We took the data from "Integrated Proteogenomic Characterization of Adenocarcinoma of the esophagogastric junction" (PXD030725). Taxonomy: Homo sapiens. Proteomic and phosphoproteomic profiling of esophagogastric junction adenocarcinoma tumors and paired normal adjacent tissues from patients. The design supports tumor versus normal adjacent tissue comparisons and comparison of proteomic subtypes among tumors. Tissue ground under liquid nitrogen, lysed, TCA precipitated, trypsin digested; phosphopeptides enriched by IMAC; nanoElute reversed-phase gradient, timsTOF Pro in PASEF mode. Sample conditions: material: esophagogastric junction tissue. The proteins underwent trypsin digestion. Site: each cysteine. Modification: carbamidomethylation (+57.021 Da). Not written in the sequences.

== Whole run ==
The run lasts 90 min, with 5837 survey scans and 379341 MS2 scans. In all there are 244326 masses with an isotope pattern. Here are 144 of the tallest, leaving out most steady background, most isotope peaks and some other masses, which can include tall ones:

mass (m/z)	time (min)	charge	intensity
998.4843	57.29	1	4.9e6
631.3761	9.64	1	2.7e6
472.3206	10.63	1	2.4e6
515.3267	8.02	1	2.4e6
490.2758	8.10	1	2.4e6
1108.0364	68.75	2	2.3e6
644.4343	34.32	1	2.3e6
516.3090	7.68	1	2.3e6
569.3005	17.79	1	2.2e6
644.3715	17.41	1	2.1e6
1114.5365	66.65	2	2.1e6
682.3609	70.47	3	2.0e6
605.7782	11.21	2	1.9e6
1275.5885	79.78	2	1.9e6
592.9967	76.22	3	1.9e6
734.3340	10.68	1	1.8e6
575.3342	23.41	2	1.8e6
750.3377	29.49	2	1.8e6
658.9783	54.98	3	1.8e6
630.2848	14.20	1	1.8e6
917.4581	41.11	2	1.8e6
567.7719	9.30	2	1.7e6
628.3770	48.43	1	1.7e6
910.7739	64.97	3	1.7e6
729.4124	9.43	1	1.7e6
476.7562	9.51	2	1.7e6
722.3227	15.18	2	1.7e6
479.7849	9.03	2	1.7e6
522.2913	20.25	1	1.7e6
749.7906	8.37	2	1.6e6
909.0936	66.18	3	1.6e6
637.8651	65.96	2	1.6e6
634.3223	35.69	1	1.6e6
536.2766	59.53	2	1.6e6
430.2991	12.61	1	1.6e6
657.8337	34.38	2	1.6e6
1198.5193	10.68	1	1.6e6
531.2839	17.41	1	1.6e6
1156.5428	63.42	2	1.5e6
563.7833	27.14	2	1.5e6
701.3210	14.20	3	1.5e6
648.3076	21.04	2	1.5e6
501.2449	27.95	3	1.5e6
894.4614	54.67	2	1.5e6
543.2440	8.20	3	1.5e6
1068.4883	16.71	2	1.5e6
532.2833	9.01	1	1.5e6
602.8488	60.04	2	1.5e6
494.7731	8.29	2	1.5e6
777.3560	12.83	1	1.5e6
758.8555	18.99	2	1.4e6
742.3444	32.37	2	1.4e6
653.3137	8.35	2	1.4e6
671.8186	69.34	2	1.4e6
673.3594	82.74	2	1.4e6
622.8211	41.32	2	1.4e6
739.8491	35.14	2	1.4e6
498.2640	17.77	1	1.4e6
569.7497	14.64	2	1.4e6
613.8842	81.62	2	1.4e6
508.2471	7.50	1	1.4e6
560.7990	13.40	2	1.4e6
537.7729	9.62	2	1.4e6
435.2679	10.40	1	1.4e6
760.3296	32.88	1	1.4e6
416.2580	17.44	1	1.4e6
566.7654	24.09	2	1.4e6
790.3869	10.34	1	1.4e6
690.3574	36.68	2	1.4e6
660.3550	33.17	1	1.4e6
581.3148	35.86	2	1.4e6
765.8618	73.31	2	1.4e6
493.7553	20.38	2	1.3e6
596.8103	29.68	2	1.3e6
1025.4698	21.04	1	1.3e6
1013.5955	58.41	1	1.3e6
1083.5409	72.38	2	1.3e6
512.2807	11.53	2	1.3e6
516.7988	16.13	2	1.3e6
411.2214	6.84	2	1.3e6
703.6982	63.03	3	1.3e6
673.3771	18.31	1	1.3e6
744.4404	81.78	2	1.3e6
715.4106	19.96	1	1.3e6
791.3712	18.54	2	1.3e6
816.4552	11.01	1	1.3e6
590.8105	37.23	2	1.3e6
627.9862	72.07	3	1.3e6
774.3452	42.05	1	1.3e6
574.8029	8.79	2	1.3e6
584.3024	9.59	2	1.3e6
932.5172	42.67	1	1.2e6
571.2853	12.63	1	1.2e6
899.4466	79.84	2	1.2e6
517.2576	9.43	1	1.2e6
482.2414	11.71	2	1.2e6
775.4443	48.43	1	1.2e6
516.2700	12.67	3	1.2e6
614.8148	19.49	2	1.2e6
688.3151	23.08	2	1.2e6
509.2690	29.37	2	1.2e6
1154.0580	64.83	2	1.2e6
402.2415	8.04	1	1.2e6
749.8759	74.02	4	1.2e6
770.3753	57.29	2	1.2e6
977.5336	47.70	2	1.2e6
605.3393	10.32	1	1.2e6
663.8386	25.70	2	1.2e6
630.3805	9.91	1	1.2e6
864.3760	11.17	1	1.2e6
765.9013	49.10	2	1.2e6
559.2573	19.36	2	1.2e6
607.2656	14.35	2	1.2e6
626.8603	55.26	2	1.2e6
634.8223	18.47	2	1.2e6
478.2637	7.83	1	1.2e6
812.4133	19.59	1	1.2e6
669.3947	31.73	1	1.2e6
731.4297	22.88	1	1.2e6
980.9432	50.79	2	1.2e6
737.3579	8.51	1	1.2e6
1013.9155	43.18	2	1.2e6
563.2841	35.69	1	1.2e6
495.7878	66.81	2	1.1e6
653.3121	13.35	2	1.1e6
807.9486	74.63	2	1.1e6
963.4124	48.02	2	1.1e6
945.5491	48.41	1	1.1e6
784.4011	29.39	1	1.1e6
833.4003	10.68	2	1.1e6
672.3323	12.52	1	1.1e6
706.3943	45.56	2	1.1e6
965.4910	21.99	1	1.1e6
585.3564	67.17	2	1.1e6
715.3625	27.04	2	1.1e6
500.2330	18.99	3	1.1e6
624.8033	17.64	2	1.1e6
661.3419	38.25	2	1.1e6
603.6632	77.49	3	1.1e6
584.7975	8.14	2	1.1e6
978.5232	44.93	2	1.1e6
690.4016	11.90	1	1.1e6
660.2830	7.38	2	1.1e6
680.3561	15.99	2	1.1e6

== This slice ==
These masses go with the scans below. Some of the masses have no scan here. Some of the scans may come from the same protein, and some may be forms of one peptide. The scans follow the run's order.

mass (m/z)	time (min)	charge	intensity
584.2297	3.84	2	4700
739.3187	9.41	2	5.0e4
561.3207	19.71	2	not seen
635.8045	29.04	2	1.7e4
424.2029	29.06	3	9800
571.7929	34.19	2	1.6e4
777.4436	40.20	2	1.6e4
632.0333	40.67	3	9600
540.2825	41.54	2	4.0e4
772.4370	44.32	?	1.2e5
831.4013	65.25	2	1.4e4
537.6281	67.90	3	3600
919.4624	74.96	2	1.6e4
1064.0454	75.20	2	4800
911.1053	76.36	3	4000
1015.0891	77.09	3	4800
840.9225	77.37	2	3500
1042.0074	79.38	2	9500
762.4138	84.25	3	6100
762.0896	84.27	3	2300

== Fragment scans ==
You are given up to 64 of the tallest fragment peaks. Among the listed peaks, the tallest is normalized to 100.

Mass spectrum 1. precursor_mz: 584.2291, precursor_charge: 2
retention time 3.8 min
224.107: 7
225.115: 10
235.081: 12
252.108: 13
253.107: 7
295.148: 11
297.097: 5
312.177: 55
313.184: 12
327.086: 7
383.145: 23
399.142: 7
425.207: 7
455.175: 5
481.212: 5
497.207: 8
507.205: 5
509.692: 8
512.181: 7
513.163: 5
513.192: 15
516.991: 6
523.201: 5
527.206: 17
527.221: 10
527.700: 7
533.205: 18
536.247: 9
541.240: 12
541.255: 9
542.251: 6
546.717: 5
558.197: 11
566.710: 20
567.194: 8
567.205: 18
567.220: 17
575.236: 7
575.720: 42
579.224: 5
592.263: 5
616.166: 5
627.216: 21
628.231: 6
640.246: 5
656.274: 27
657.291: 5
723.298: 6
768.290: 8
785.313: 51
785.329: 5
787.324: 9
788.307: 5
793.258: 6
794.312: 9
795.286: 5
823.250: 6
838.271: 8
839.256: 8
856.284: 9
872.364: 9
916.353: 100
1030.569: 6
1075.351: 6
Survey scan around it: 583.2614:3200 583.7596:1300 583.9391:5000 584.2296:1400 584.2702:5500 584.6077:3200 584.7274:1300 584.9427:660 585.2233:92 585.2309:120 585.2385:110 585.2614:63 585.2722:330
Matched peaks: 312.177 -> y2+, 541.240 -> y5+, 656.274 -> y6+, 785.313 -> y7+, 916.353 -> y8+, 527.206 -> y9++, 252.108 -> b2+, 383.145 -> b3+, 627.216 -> b5+, 856.284 -> b8+, 295.148 -> y2-NH3+, 768.290 -> y7-NH3+, 235.081 -> b2-NH3+, 838.271 -> b8-H2O+, 839.256 -> b8-NH3+, 575.720 -> prec-NH3++
Rank 1: NHMEN[+0.9840]GGDHR
Certainty: 99%

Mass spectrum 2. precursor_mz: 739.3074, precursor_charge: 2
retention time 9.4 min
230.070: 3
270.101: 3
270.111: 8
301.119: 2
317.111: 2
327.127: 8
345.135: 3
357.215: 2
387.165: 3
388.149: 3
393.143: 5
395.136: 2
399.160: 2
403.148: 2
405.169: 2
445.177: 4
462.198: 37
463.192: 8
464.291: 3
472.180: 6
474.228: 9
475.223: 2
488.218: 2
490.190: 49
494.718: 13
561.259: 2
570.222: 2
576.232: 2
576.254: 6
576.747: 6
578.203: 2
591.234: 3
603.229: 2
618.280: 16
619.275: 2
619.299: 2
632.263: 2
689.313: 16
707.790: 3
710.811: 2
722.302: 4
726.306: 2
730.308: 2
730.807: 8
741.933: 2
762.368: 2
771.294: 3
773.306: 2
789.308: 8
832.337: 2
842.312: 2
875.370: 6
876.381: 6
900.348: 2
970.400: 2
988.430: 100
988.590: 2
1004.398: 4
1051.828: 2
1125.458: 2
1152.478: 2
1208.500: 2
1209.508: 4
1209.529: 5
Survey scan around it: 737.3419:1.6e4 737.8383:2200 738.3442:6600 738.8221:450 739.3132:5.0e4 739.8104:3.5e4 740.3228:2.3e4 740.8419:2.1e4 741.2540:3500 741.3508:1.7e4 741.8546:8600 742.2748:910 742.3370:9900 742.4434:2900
Matched peaks: 561.259 -> y4+, 689.313 -> y5+, 875.370 -> y7+, 789.308 -> b7+, 771.294 -> b7-H2O+, 900.348 -> b8-NH3+, 730.308 -> prec-H2O++, 730.807 -> prec-NH3++, 876.381 -> y7+ isotope
Rank 1: MEDRAGEQEQER
Certainty: 90%

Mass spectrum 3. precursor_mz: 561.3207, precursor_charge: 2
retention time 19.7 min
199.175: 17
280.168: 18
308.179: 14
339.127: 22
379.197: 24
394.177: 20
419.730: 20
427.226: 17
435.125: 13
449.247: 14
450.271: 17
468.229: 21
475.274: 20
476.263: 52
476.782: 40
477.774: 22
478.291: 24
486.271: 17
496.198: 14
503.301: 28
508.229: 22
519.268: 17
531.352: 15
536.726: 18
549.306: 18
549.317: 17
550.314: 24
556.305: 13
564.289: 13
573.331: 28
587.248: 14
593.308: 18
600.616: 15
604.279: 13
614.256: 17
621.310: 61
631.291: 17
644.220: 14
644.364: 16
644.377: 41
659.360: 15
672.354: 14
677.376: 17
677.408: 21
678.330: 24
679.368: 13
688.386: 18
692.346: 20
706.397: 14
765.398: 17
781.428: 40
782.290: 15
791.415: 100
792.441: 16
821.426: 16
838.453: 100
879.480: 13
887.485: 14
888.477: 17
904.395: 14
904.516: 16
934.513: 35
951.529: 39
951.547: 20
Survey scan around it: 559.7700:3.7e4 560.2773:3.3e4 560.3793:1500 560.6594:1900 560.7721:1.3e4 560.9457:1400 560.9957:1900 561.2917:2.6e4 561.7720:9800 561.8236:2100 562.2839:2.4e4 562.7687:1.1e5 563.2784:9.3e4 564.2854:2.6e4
Matched peaks: 573.331 -> y5+, 644.377 -> y6+, 781.428 -> y7+, 838.453 -> y8+, 419.730 -> y8++, 951.529 -> y9+, 476.263 -> y9++, 549.317 -> b6+, 677.376 -> b7+, 791.415 -> b8+, 904.516 -> b9+, 556.305 -> y5-NH3+, 821.426 -> y8-NH3+, 934.513 -> y9-NH3+, 659.360 -> b7-H2O+, 887.485 -> b9-NH3+, 427.226 -> int(AQNL)
Rank 1: GILGHAQNLAK
Certainty: 99%

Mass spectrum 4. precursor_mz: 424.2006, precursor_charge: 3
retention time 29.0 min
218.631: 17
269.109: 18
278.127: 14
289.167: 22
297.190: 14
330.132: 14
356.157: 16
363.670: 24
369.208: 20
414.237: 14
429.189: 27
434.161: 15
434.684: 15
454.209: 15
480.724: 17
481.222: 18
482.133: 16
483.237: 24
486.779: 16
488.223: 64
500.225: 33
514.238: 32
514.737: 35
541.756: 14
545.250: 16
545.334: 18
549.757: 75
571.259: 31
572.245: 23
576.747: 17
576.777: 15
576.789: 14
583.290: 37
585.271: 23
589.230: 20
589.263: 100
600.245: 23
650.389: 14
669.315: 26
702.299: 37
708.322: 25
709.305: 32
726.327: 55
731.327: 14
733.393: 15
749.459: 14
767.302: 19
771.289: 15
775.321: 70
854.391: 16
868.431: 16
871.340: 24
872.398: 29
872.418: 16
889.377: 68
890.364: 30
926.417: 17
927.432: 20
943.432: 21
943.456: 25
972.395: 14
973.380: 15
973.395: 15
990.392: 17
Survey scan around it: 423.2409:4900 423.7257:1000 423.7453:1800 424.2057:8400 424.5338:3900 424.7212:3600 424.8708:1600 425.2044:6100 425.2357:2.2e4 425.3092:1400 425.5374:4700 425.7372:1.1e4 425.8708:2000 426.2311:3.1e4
Matched peaks: 488.223 -> y4+, 589.263 -> y5+, 726.327 -> y6+, 363.670 -> y6++, 429.189 -> y7++, 514.238 -> y9++, 549.757 -> y10++, 585.271 -> y11++, 414.237 -> b5+, 571.259 -> y5-H2O+, 572.245 -> y5-NH3+, 708.322 -> y6-H2O+, 709.305 -> y6-NH3+, 576.777 -> y11-NH3++, 483.237 -> int(LMHT), 500.225 -> int(HTFN), 514.737 -> y9++ isotope
Rank 1: TAAGLMHTFNAH
Certainty: 99%

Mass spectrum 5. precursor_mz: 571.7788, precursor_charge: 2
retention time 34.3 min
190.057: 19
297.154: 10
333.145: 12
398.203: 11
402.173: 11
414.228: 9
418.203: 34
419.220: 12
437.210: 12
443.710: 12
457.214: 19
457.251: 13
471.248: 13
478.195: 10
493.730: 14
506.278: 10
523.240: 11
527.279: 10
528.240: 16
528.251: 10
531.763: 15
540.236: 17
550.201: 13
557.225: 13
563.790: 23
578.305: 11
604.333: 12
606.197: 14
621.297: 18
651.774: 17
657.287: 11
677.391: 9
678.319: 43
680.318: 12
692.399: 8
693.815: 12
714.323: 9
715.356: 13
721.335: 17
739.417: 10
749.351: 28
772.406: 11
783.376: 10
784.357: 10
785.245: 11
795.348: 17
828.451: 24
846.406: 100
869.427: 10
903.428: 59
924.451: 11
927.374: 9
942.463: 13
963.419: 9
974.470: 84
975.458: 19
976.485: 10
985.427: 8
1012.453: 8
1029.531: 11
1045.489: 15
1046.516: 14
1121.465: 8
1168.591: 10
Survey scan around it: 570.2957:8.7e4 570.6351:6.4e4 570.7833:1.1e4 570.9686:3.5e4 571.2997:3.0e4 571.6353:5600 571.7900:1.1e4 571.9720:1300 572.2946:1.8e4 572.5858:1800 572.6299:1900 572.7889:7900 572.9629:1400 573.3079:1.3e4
Matched peaks: 621.297 -> y5+, 678.319 -> y6+, 749.351 -> y7+, 846.406 -> y8+, 903.428 -> y9+, 974.470 -> y10+, 1045.489 -> y11+, 297.154 -> b4+, 418.203 -> y3-NH3+, 443.710 -> y9-NH3++
Rank 1: PAAGPAGGEPYR
Certainty: 99%

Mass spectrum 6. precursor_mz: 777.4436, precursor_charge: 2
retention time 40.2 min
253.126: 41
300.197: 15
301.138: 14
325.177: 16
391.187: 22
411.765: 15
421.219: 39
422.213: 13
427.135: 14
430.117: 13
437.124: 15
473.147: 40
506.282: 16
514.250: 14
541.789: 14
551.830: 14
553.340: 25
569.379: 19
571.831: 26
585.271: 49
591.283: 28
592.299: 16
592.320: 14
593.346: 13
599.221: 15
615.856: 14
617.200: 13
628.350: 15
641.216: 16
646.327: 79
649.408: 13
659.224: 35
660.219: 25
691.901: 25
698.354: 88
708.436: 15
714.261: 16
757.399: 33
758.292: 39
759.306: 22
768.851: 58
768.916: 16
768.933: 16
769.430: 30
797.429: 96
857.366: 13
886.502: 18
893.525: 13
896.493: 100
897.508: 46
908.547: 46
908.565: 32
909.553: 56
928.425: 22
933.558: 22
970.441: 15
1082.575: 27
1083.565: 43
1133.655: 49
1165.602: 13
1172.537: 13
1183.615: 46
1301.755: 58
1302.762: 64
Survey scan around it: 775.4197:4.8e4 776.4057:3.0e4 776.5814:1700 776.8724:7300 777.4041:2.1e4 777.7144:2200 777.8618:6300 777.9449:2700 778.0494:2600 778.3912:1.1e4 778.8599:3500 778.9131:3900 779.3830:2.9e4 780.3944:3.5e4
Matched peaks: 253.126 -> y2+, 421.219 -> y4+, 646.327 -> y6+, 300.197 -> b3+, 569.379 -> b5+, 908.565 -> b8+, 1133.655 -> b10+, 615.856 -> b11++, 1301.755 -> b12+, 649.408 -> b6-NH3+, 768.933 -> prec-NH3++, 769.430 -> prec-NH3++ isotope, 1302.762 -> b12+ isotope
Rank 1: SIVIRPLEPQPAPH
Certainty: 70%
Lower-ranked matches: another sequence or form, probability 30%

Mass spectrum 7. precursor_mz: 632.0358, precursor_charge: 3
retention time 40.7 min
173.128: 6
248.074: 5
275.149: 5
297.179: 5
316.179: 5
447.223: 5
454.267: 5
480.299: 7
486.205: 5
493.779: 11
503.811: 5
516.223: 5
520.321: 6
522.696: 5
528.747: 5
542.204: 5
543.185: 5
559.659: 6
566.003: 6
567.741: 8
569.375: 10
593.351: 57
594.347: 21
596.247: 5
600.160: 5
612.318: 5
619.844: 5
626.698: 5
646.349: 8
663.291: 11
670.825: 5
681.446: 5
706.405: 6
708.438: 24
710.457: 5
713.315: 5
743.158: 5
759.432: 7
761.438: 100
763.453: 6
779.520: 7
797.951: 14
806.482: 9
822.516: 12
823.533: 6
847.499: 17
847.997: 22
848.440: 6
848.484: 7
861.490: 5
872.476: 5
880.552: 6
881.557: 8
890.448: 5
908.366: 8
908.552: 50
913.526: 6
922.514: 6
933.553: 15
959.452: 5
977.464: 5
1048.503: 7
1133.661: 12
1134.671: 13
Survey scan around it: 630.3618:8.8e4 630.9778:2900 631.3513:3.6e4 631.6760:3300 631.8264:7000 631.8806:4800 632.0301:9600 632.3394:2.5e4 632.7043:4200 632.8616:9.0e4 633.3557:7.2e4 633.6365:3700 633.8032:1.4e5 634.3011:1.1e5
Matched peaks: 593.351 -> y5+, 297.179 -> y5++, 761.438 -> y7+, 493.779 -> y9++, 797.951 -> y14++, 847.499 -> y15++, 569.375 -> b5+, 779.520 -> b7+, 908.552 -> b8+, 1133.661 -> b10+, 872.476 -> y8-NH3+, 759.432 -> b14-H2O++, 173.128 -> a2+, 847.997 -> y15++ isotope, 1134.671 -> b10+ isotope
Rank 1: SIVIRPLEPQPAPHLAR
Certainty: 90%

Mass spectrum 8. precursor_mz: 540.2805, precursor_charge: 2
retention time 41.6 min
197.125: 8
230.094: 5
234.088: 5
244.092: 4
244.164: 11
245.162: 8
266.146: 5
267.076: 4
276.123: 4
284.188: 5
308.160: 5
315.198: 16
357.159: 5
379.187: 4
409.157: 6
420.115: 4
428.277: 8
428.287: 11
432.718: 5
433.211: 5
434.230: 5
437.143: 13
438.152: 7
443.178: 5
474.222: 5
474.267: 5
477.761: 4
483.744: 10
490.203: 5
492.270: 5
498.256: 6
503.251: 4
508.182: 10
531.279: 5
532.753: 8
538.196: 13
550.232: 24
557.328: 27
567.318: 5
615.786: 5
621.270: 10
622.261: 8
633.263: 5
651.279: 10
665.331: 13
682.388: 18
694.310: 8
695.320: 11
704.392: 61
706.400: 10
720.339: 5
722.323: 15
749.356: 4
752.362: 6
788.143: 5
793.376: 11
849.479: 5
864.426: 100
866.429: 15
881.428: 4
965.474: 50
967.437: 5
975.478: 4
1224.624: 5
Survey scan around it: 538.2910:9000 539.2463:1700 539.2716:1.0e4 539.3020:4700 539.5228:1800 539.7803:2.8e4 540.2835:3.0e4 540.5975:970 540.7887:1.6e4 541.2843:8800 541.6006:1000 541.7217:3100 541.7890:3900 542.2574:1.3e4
Matched peaks: 244.164 -> y2+, 315.198 -> y3+, 428.287 -> y4+, 557.328 -> y5+, 704.392 -> y6+, 864.426 -> y7+, 432.718 -> y7++, 965.474 -> y8+, 651.279 -> b5+, 197.125 -> b2-H2O+, 357.159 -> b3-H2O+, 633.263 -> b5-H2O+, 538.196 -> int(TCFE), 550.232 -> int(CFEL)
Rank 1: LTCFELAPK as its M+1 isotope
Certainty: 90%

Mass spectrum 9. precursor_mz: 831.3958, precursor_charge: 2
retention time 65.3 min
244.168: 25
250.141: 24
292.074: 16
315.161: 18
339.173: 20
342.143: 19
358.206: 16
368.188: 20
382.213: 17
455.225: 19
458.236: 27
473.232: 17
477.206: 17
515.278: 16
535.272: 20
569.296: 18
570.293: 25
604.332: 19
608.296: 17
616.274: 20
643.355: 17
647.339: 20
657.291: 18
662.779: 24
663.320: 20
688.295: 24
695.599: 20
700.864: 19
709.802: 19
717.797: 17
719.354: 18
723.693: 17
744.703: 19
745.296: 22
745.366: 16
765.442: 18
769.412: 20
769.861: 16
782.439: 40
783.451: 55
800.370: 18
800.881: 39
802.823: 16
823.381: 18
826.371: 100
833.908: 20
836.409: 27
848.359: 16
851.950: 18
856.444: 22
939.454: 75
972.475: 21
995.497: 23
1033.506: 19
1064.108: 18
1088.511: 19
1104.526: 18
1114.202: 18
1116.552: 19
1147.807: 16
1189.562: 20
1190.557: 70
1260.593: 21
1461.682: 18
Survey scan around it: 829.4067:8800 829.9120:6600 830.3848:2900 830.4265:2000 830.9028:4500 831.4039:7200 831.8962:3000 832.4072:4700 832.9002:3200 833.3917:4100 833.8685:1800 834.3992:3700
Matched peaks: 663.320 -> y5+, 826.371 -> y6+, 939.454 -> y7+, 1189.562 -> y9+, 1260.593 -> y10+, 1461.682 -> y12+, 315.161 -> b3+, 473.232 -> b5+, 836.409 -> b8+, 455.225 -> b5-H2O+
Rank 1: SLNSASYLYEVMER
Certainty: 99%

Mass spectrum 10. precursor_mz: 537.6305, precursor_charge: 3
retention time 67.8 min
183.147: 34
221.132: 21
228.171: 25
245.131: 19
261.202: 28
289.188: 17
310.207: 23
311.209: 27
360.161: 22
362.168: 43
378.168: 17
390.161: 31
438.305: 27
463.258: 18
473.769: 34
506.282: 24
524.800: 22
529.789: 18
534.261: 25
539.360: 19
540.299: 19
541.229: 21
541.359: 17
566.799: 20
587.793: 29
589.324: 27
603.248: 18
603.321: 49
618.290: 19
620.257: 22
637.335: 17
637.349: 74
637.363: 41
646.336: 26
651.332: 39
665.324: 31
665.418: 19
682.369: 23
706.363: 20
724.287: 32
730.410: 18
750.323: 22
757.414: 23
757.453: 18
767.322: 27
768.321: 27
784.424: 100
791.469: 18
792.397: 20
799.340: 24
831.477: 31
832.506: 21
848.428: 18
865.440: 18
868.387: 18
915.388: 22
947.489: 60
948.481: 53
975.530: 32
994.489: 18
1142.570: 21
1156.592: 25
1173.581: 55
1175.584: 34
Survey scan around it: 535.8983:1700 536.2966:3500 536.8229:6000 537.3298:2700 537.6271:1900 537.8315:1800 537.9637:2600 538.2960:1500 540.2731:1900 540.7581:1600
Matched peaks: 637.349 -> y5+, 784.424 -> y6+, 947.489 -> y7+, 1173.581 -> y9+, 651.332 -> y10++, 757.414 -> y12++, 310.207 -> b3+, 438.305 -> b4+, 529.789 -> b9-NH3++, 183.147 -> a2+, 390.161 -> int(PEY), 541.229 -> int(EYFT), 767.322 -> int(PEYFTE)
Rank 1: PIVKPEYFTEFLK
Certainty: 99%

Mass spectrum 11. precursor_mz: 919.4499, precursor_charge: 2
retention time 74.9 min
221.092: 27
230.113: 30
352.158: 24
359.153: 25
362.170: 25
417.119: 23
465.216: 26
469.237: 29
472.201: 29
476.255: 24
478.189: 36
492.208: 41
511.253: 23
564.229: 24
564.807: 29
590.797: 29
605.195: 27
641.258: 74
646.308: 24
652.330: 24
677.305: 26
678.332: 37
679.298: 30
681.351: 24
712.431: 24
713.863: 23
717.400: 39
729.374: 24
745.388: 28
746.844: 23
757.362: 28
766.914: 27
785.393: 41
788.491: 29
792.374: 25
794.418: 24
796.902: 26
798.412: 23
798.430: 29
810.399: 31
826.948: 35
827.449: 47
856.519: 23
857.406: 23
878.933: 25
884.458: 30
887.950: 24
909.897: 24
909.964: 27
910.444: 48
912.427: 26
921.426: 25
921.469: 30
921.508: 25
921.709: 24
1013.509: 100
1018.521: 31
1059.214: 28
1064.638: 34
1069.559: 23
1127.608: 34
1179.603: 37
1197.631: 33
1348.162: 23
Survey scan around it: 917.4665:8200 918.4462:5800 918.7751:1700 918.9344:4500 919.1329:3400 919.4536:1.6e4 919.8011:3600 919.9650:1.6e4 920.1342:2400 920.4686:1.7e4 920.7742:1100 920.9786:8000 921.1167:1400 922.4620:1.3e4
Matched peaks: 221.092 -> y2+, 478.189 -> y4+, 641.258 -> y5+, 785.393 -> b7+, 884.458 -> b8+, 1013.509 -> b9+, 1197.631 -> b11+, 1179.603 -> b11-H2O+, 359.153 -> int(TQE), 472.201 -> int(QEDV)
Rank 1: LVVTQEDVELAYQEAM
Certainty: 80%
Lower-ranked matches: another sequence or form, probability 20%

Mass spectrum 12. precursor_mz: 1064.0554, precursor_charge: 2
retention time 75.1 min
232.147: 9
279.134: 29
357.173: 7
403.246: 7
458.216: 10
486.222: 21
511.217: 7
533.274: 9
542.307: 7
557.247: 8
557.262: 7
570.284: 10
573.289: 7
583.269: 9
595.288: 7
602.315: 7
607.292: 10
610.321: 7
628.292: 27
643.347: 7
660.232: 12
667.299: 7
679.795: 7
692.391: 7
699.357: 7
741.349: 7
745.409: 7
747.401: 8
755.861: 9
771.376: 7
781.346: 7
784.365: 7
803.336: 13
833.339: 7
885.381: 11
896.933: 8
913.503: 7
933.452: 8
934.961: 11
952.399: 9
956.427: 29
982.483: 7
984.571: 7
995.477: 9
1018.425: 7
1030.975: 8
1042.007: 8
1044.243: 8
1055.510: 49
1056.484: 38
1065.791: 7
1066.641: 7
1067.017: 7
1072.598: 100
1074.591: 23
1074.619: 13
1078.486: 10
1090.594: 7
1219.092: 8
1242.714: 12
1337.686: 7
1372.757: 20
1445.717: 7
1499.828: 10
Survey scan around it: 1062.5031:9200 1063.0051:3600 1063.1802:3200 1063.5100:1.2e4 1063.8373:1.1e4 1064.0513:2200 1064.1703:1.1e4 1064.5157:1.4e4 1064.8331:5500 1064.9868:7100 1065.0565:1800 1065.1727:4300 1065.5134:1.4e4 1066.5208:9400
Matched peaks: 1072.598 -> y10+, 1242.714 -> y12+, 1499.828 -> y14+, 357.173 -> b3+, 486.222 -> b4+, 557.262 -> b5+, 628.292 -> b6+, 885.381 -> b8+, 956.427 -> b9+, 1055.510 -> b10+, 643.347 -> int(PADIVF)
Rank 1: DQLEAAQEAVPPADIVFSVK
Certainty: 90%

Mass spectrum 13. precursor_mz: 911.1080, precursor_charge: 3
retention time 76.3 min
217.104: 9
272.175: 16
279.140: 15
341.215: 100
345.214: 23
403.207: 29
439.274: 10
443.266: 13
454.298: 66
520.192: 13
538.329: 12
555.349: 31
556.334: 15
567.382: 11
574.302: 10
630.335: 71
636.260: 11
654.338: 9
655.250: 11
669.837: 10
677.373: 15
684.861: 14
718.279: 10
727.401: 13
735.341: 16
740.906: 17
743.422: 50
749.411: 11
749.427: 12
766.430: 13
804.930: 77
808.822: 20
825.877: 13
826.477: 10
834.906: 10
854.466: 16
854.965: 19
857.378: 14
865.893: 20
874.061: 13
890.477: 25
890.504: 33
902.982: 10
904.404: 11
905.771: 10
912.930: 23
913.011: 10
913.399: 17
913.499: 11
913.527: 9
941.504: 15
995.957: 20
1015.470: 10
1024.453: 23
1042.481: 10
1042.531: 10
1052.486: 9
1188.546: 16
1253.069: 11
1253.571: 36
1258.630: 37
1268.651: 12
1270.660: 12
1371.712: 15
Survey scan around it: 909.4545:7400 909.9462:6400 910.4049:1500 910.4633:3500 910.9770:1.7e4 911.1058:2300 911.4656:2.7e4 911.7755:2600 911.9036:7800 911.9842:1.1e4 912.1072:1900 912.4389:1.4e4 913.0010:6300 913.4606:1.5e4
Matched peaks: 272.175 -> y2+, 403.207 -> y3+, 630.335 -> y6+, 743.422 -> y7+, 890.504 -> y8+, 574.302 -> y10++, 1024.453 -> y17++, 1188.546 -> y20++, 1253.069 -> y21++, 556.334 -> b5+, 735.341 -> b12++, 857.378 -> b14++, 1015.470 -> y17-H2O++, 538.329 -> b5-H2O+, 1042.481 -> b17-H2O++, 341.215 -> int(LGAV)
Rank 1: LLESLQEN[+0.9840]HFQEDEQFLGAVMPR
Certainty: 75%
Lower-ranked matches: LLESLQENHFQ[+0.9840]EDEQFLGAVMPR, probability 15%
The fragments leave the site open.

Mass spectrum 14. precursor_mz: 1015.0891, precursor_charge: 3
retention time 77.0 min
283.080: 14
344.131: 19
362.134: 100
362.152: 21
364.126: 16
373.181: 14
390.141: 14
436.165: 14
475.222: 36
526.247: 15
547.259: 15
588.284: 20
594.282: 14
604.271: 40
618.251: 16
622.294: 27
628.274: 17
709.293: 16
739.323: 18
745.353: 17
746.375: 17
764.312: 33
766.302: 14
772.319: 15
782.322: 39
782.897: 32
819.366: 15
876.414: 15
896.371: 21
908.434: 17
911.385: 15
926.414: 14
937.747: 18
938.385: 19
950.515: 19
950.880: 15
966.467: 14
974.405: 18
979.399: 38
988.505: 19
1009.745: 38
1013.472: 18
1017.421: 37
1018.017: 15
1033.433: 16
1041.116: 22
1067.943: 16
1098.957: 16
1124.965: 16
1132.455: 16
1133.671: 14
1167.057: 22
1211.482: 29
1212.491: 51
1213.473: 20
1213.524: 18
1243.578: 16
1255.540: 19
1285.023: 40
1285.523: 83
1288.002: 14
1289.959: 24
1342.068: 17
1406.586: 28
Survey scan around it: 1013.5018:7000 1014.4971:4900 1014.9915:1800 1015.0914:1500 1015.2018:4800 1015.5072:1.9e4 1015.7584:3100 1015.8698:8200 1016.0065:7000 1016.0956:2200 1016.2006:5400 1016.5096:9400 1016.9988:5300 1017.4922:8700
Matched peaks: 819.366 -> y6+, 979.399 -> y7+, 1255.540 -> y9+, 628.274 -> y9++, 1211.482 -> y18++, 1285.023 -> y19++, 362.134 -> b3+, 475.222 -> b4+, 622.294 -> b5+, 782.322 -> b6+, 950.880 -> y14-NH3++, 344.131 -> b3-H2O+, 604.271 -> b5-H2O+, 764.312 -> b6-H2O+, 390.141 -> int(CQT), 1285.523 -> y19++ isotope
Rank 1: TMELFCQTDQTCICYLCMFQEHK
Certainty: 90%

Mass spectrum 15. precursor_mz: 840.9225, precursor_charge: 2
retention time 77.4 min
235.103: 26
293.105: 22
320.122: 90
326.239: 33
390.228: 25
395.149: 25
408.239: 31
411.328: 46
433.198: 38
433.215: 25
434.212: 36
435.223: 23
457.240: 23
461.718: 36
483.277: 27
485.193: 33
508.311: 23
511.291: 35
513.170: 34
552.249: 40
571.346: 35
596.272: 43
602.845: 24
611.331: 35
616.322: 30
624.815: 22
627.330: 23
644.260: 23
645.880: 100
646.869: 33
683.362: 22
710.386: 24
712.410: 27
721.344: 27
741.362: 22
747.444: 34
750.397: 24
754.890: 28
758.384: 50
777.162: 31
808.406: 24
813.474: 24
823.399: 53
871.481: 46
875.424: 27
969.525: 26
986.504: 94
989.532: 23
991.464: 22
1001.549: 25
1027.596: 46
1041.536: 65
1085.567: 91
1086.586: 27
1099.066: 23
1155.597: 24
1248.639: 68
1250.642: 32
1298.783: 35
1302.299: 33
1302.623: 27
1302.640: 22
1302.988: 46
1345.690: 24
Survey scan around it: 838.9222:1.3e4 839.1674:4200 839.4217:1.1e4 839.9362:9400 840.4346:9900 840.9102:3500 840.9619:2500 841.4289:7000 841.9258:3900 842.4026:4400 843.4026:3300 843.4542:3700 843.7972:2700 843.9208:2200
Matched peaks: 611.331 -> y5+, 758.384 -> y6+, 871.481 -> y7+, 986.504 -> y8+, 1085.567 -> y9+, 1248.639 -> y10+, 624.815 -> y10++, 754.890 -> y12++, 320.122 -> b3+, 433.215 -> b4+, 596.272 -> b5+, 408.239 -> y3-NH3+, 741.362 -> y6-NH3+
Rank 1: GDFIYVDIFEGHLR
Certainty: 99%

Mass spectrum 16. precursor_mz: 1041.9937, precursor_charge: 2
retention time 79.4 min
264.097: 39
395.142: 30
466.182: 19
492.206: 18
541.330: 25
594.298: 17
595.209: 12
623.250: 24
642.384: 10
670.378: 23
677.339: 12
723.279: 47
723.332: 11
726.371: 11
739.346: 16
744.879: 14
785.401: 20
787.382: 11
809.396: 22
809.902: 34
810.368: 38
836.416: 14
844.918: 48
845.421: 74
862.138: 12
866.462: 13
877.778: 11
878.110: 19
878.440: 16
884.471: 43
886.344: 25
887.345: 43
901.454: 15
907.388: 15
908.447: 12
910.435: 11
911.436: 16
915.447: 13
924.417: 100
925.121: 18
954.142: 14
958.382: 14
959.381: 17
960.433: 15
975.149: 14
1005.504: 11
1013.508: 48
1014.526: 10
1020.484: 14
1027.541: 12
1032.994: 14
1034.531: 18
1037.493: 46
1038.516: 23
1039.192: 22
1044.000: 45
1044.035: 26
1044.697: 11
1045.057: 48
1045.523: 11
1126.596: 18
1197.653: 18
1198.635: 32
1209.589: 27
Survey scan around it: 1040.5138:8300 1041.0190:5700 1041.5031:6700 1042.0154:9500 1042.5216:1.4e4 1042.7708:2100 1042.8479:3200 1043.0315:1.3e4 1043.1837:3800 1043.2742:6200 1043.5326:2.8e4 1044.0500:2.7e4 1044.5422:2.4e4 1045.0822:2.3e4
Matched peaks: 264.097 -> y2+, 395.142 -> y3+, 466.182 -> y4+, 723.279 -> y6+, 886.344 -> y7+, 541.330 -> b5+, 670.378 -> b6+, 785.401 -> b7+, 884.471 -> b8+, 1013.508 -> b9+, 1126.596 -> b10+, 1197.653 -> b11+, 866.462 -> b8-H2O+, 642.384 -> a6+, 1032.994 -> prec-H2O++, 492.206 -> int(AYQE)
Rank 1: LVVTQEDVELAYQEAMMN
Certainty: 99%

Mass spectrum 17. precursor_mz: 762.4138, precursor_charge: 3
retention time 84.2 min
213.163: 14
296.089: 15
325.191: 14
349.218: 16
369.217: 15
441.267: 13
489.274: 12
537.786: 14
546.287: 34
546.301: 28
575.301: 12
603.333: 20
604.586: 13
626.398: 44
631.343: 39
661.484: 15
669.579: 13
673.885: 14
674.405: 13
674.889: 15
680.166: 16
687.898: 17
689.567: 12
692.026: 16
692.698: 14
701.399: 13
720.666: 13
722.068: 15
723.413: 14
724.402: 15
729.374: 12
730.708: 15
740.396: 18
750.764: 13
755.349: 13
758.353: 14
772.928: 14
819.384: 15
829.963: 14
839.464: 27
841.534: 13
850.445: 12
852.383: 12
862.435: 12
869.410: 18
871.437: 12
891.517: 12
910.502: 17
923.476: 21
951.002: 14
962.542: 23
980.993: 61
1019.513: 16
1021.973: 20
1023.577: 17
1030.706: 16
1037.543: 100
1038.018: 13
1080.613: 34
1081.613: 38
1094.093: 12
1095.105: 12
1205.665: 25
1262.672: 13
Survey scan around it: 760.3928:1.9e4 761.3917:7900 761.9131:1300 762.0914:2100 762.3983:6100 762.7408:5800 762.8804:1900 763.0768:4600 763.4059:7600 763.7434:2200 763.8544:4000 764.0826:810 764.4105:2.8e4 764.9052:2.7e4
Matched peaks: 740.396 -> y6+, 839.464 -> y7+, 910.502 -> y8+, 1023.577 -> y9+, 1080.613 -> y10+, 891.517 -> b8+, 962.542 -> b9+, 546.301 -> b10++, 631.343 -> b12++, 687.898 -> b13++, 723.413 -> b14++, 772.928 -> b15++, 537.786 -> b10-NH3++, 1081.613 -> y10+ isotope
Rank 1: QGLRPIPEAEIGLAVIFMTTK as its M+1 isotope
Certainty: 45%
Lower-ranked matches: another sequence or form, probability 55%

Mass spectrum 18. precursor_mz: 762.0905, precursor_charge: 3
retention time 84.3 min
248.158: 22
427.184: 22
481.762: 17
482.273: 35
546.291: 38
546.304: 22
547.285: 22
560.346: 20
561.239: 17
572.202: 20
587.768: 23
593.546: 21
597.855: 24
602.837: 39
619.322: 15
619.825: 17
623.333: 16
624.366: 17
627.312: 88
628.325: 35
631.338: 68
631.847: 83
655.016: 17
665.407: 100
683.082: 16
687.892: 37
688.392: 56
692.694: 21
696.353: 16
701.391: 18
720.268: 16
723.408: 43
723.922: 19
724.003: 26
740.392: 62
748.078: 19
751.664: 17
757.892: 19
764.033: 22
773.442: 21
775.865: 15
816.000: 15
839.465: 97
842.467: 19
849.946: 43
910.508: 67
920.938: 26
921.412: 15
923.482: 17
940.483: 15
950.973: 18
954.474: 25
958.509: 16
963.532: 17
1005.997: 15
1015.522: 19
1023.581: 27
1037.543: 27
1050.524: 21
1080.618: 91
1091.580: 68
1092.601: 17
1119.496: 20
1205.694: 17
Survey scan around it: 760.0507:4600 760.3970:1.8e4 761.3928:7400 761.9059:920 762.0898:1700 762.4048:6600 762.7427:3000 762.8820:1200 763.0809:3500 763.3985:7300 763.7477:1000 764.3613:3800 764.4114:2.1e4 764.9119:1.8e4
Matched peaks: 248.158 -> y2+, 627.312 -> y5+, 740.392 -> y6+, 839.465 -> y7+, 910.508 -> y8+, 1023.581 -> y9+, 1080.618 -> y10+, 665.407 -> b6+, 1091.580 -> b10+, 546.291 -> b10++, 602.837 -> b11++, 631.338 -> b12++, 687.892 -> b13++, 723.408 -> b14++, 688.392 -> y13-H2O++
Rank 1: QGLRPIPEAEIGLAVIFMTTK
Certainty: 90%

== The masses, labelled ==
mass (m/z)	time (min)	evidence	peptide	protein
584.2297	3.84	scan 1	NHMEN[+0.9840]GGDHR	TRIM29
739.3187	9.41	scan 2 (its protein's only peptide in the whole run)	MEDRAGEQEQER	TMEM253 (rests on one peptide)
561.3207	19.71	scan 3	GILGHAQNLAK	SEPHS1
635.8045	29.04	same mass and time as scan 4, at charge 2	TAAGLMHTFNAH	SEPHS1 (or a close relative)
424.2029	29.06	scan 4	TAAGLMHTFNAH	SEPHS1 (or a close relative)
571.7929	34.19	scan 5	PAAGPAGGEPYR	NBN
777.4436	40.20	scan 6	SIVIRPLEPQPAPH (uncertain)	EFTUD2, if the peptide is right
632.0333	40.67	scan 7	SIVIRPLEPQPAPHLAR	EFTUD2
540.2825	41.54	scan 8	LTCFELAPK as its M+1 isotope	IFI16
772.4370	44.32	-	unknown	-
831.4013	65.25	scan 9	SLNSASYLYEVMER	CSPG4
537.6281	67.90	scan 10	PIVKPEYFTEFLK	NBN
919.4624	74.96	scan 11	LVVTQEDVELAYQEAM (uncertain)	SEPHS1, if the peptide is right
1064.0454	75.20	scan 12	DQLEAAQEAVPPADIVFSVK	CSPG4
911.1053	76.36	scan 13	LLESLQEN[+0.9840]HFQEDEQFLGAVMPR (site uncertain)	SEPHS1
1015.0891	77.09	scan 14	TMELFCQTDQTCICYLCMFQEHK	TRIM29
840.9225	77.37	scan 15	GDFIYVDIFEGHLR	CSPG4
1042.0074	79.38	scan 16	LVVTQEDVELAYQEAMMN	SEPHS1
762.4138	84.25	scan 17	QGLRPIPEAEIGLAVIFMTTK as its M+1 isotope (only a guess)	NBN, if the peptide is right
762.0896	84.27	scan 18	QGLRPIPEAEIGLAVIFMTTK	NBN

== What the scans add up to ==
- Scans 1 and 14: 2 peptides of Tripartite motif-containing protein 29 (TRIM29, Q14134). These scans cover residues 231-253 and 440-449 of its 588 residues.
- Scans 3, 4, 13 and 16: 4 peptides of Selenide, water dikinase 1 (SEPHS1, P49903). These scans cover residues 41-63, 226-243, 250-261 and 270-280 of its 392 residues. 1 of the peptides could also come from a close relative. Scan 11 may belong here too.
- Scans 5, 10 and 18: 3 peptides of Nibrin (NBN, O60934). These scans cover residues 6-17, 170-182 and 300-320 of its 754 residues. Scan 17 may belong here too.
- Scans 9, 12 and 15: 3 peptides of Chondroitin sulfate proteoglycan 4 (CSPG4, Q6UVK1). These scans cover residues 248-261, 926-939 and 1260-1279 of its 2322 residues.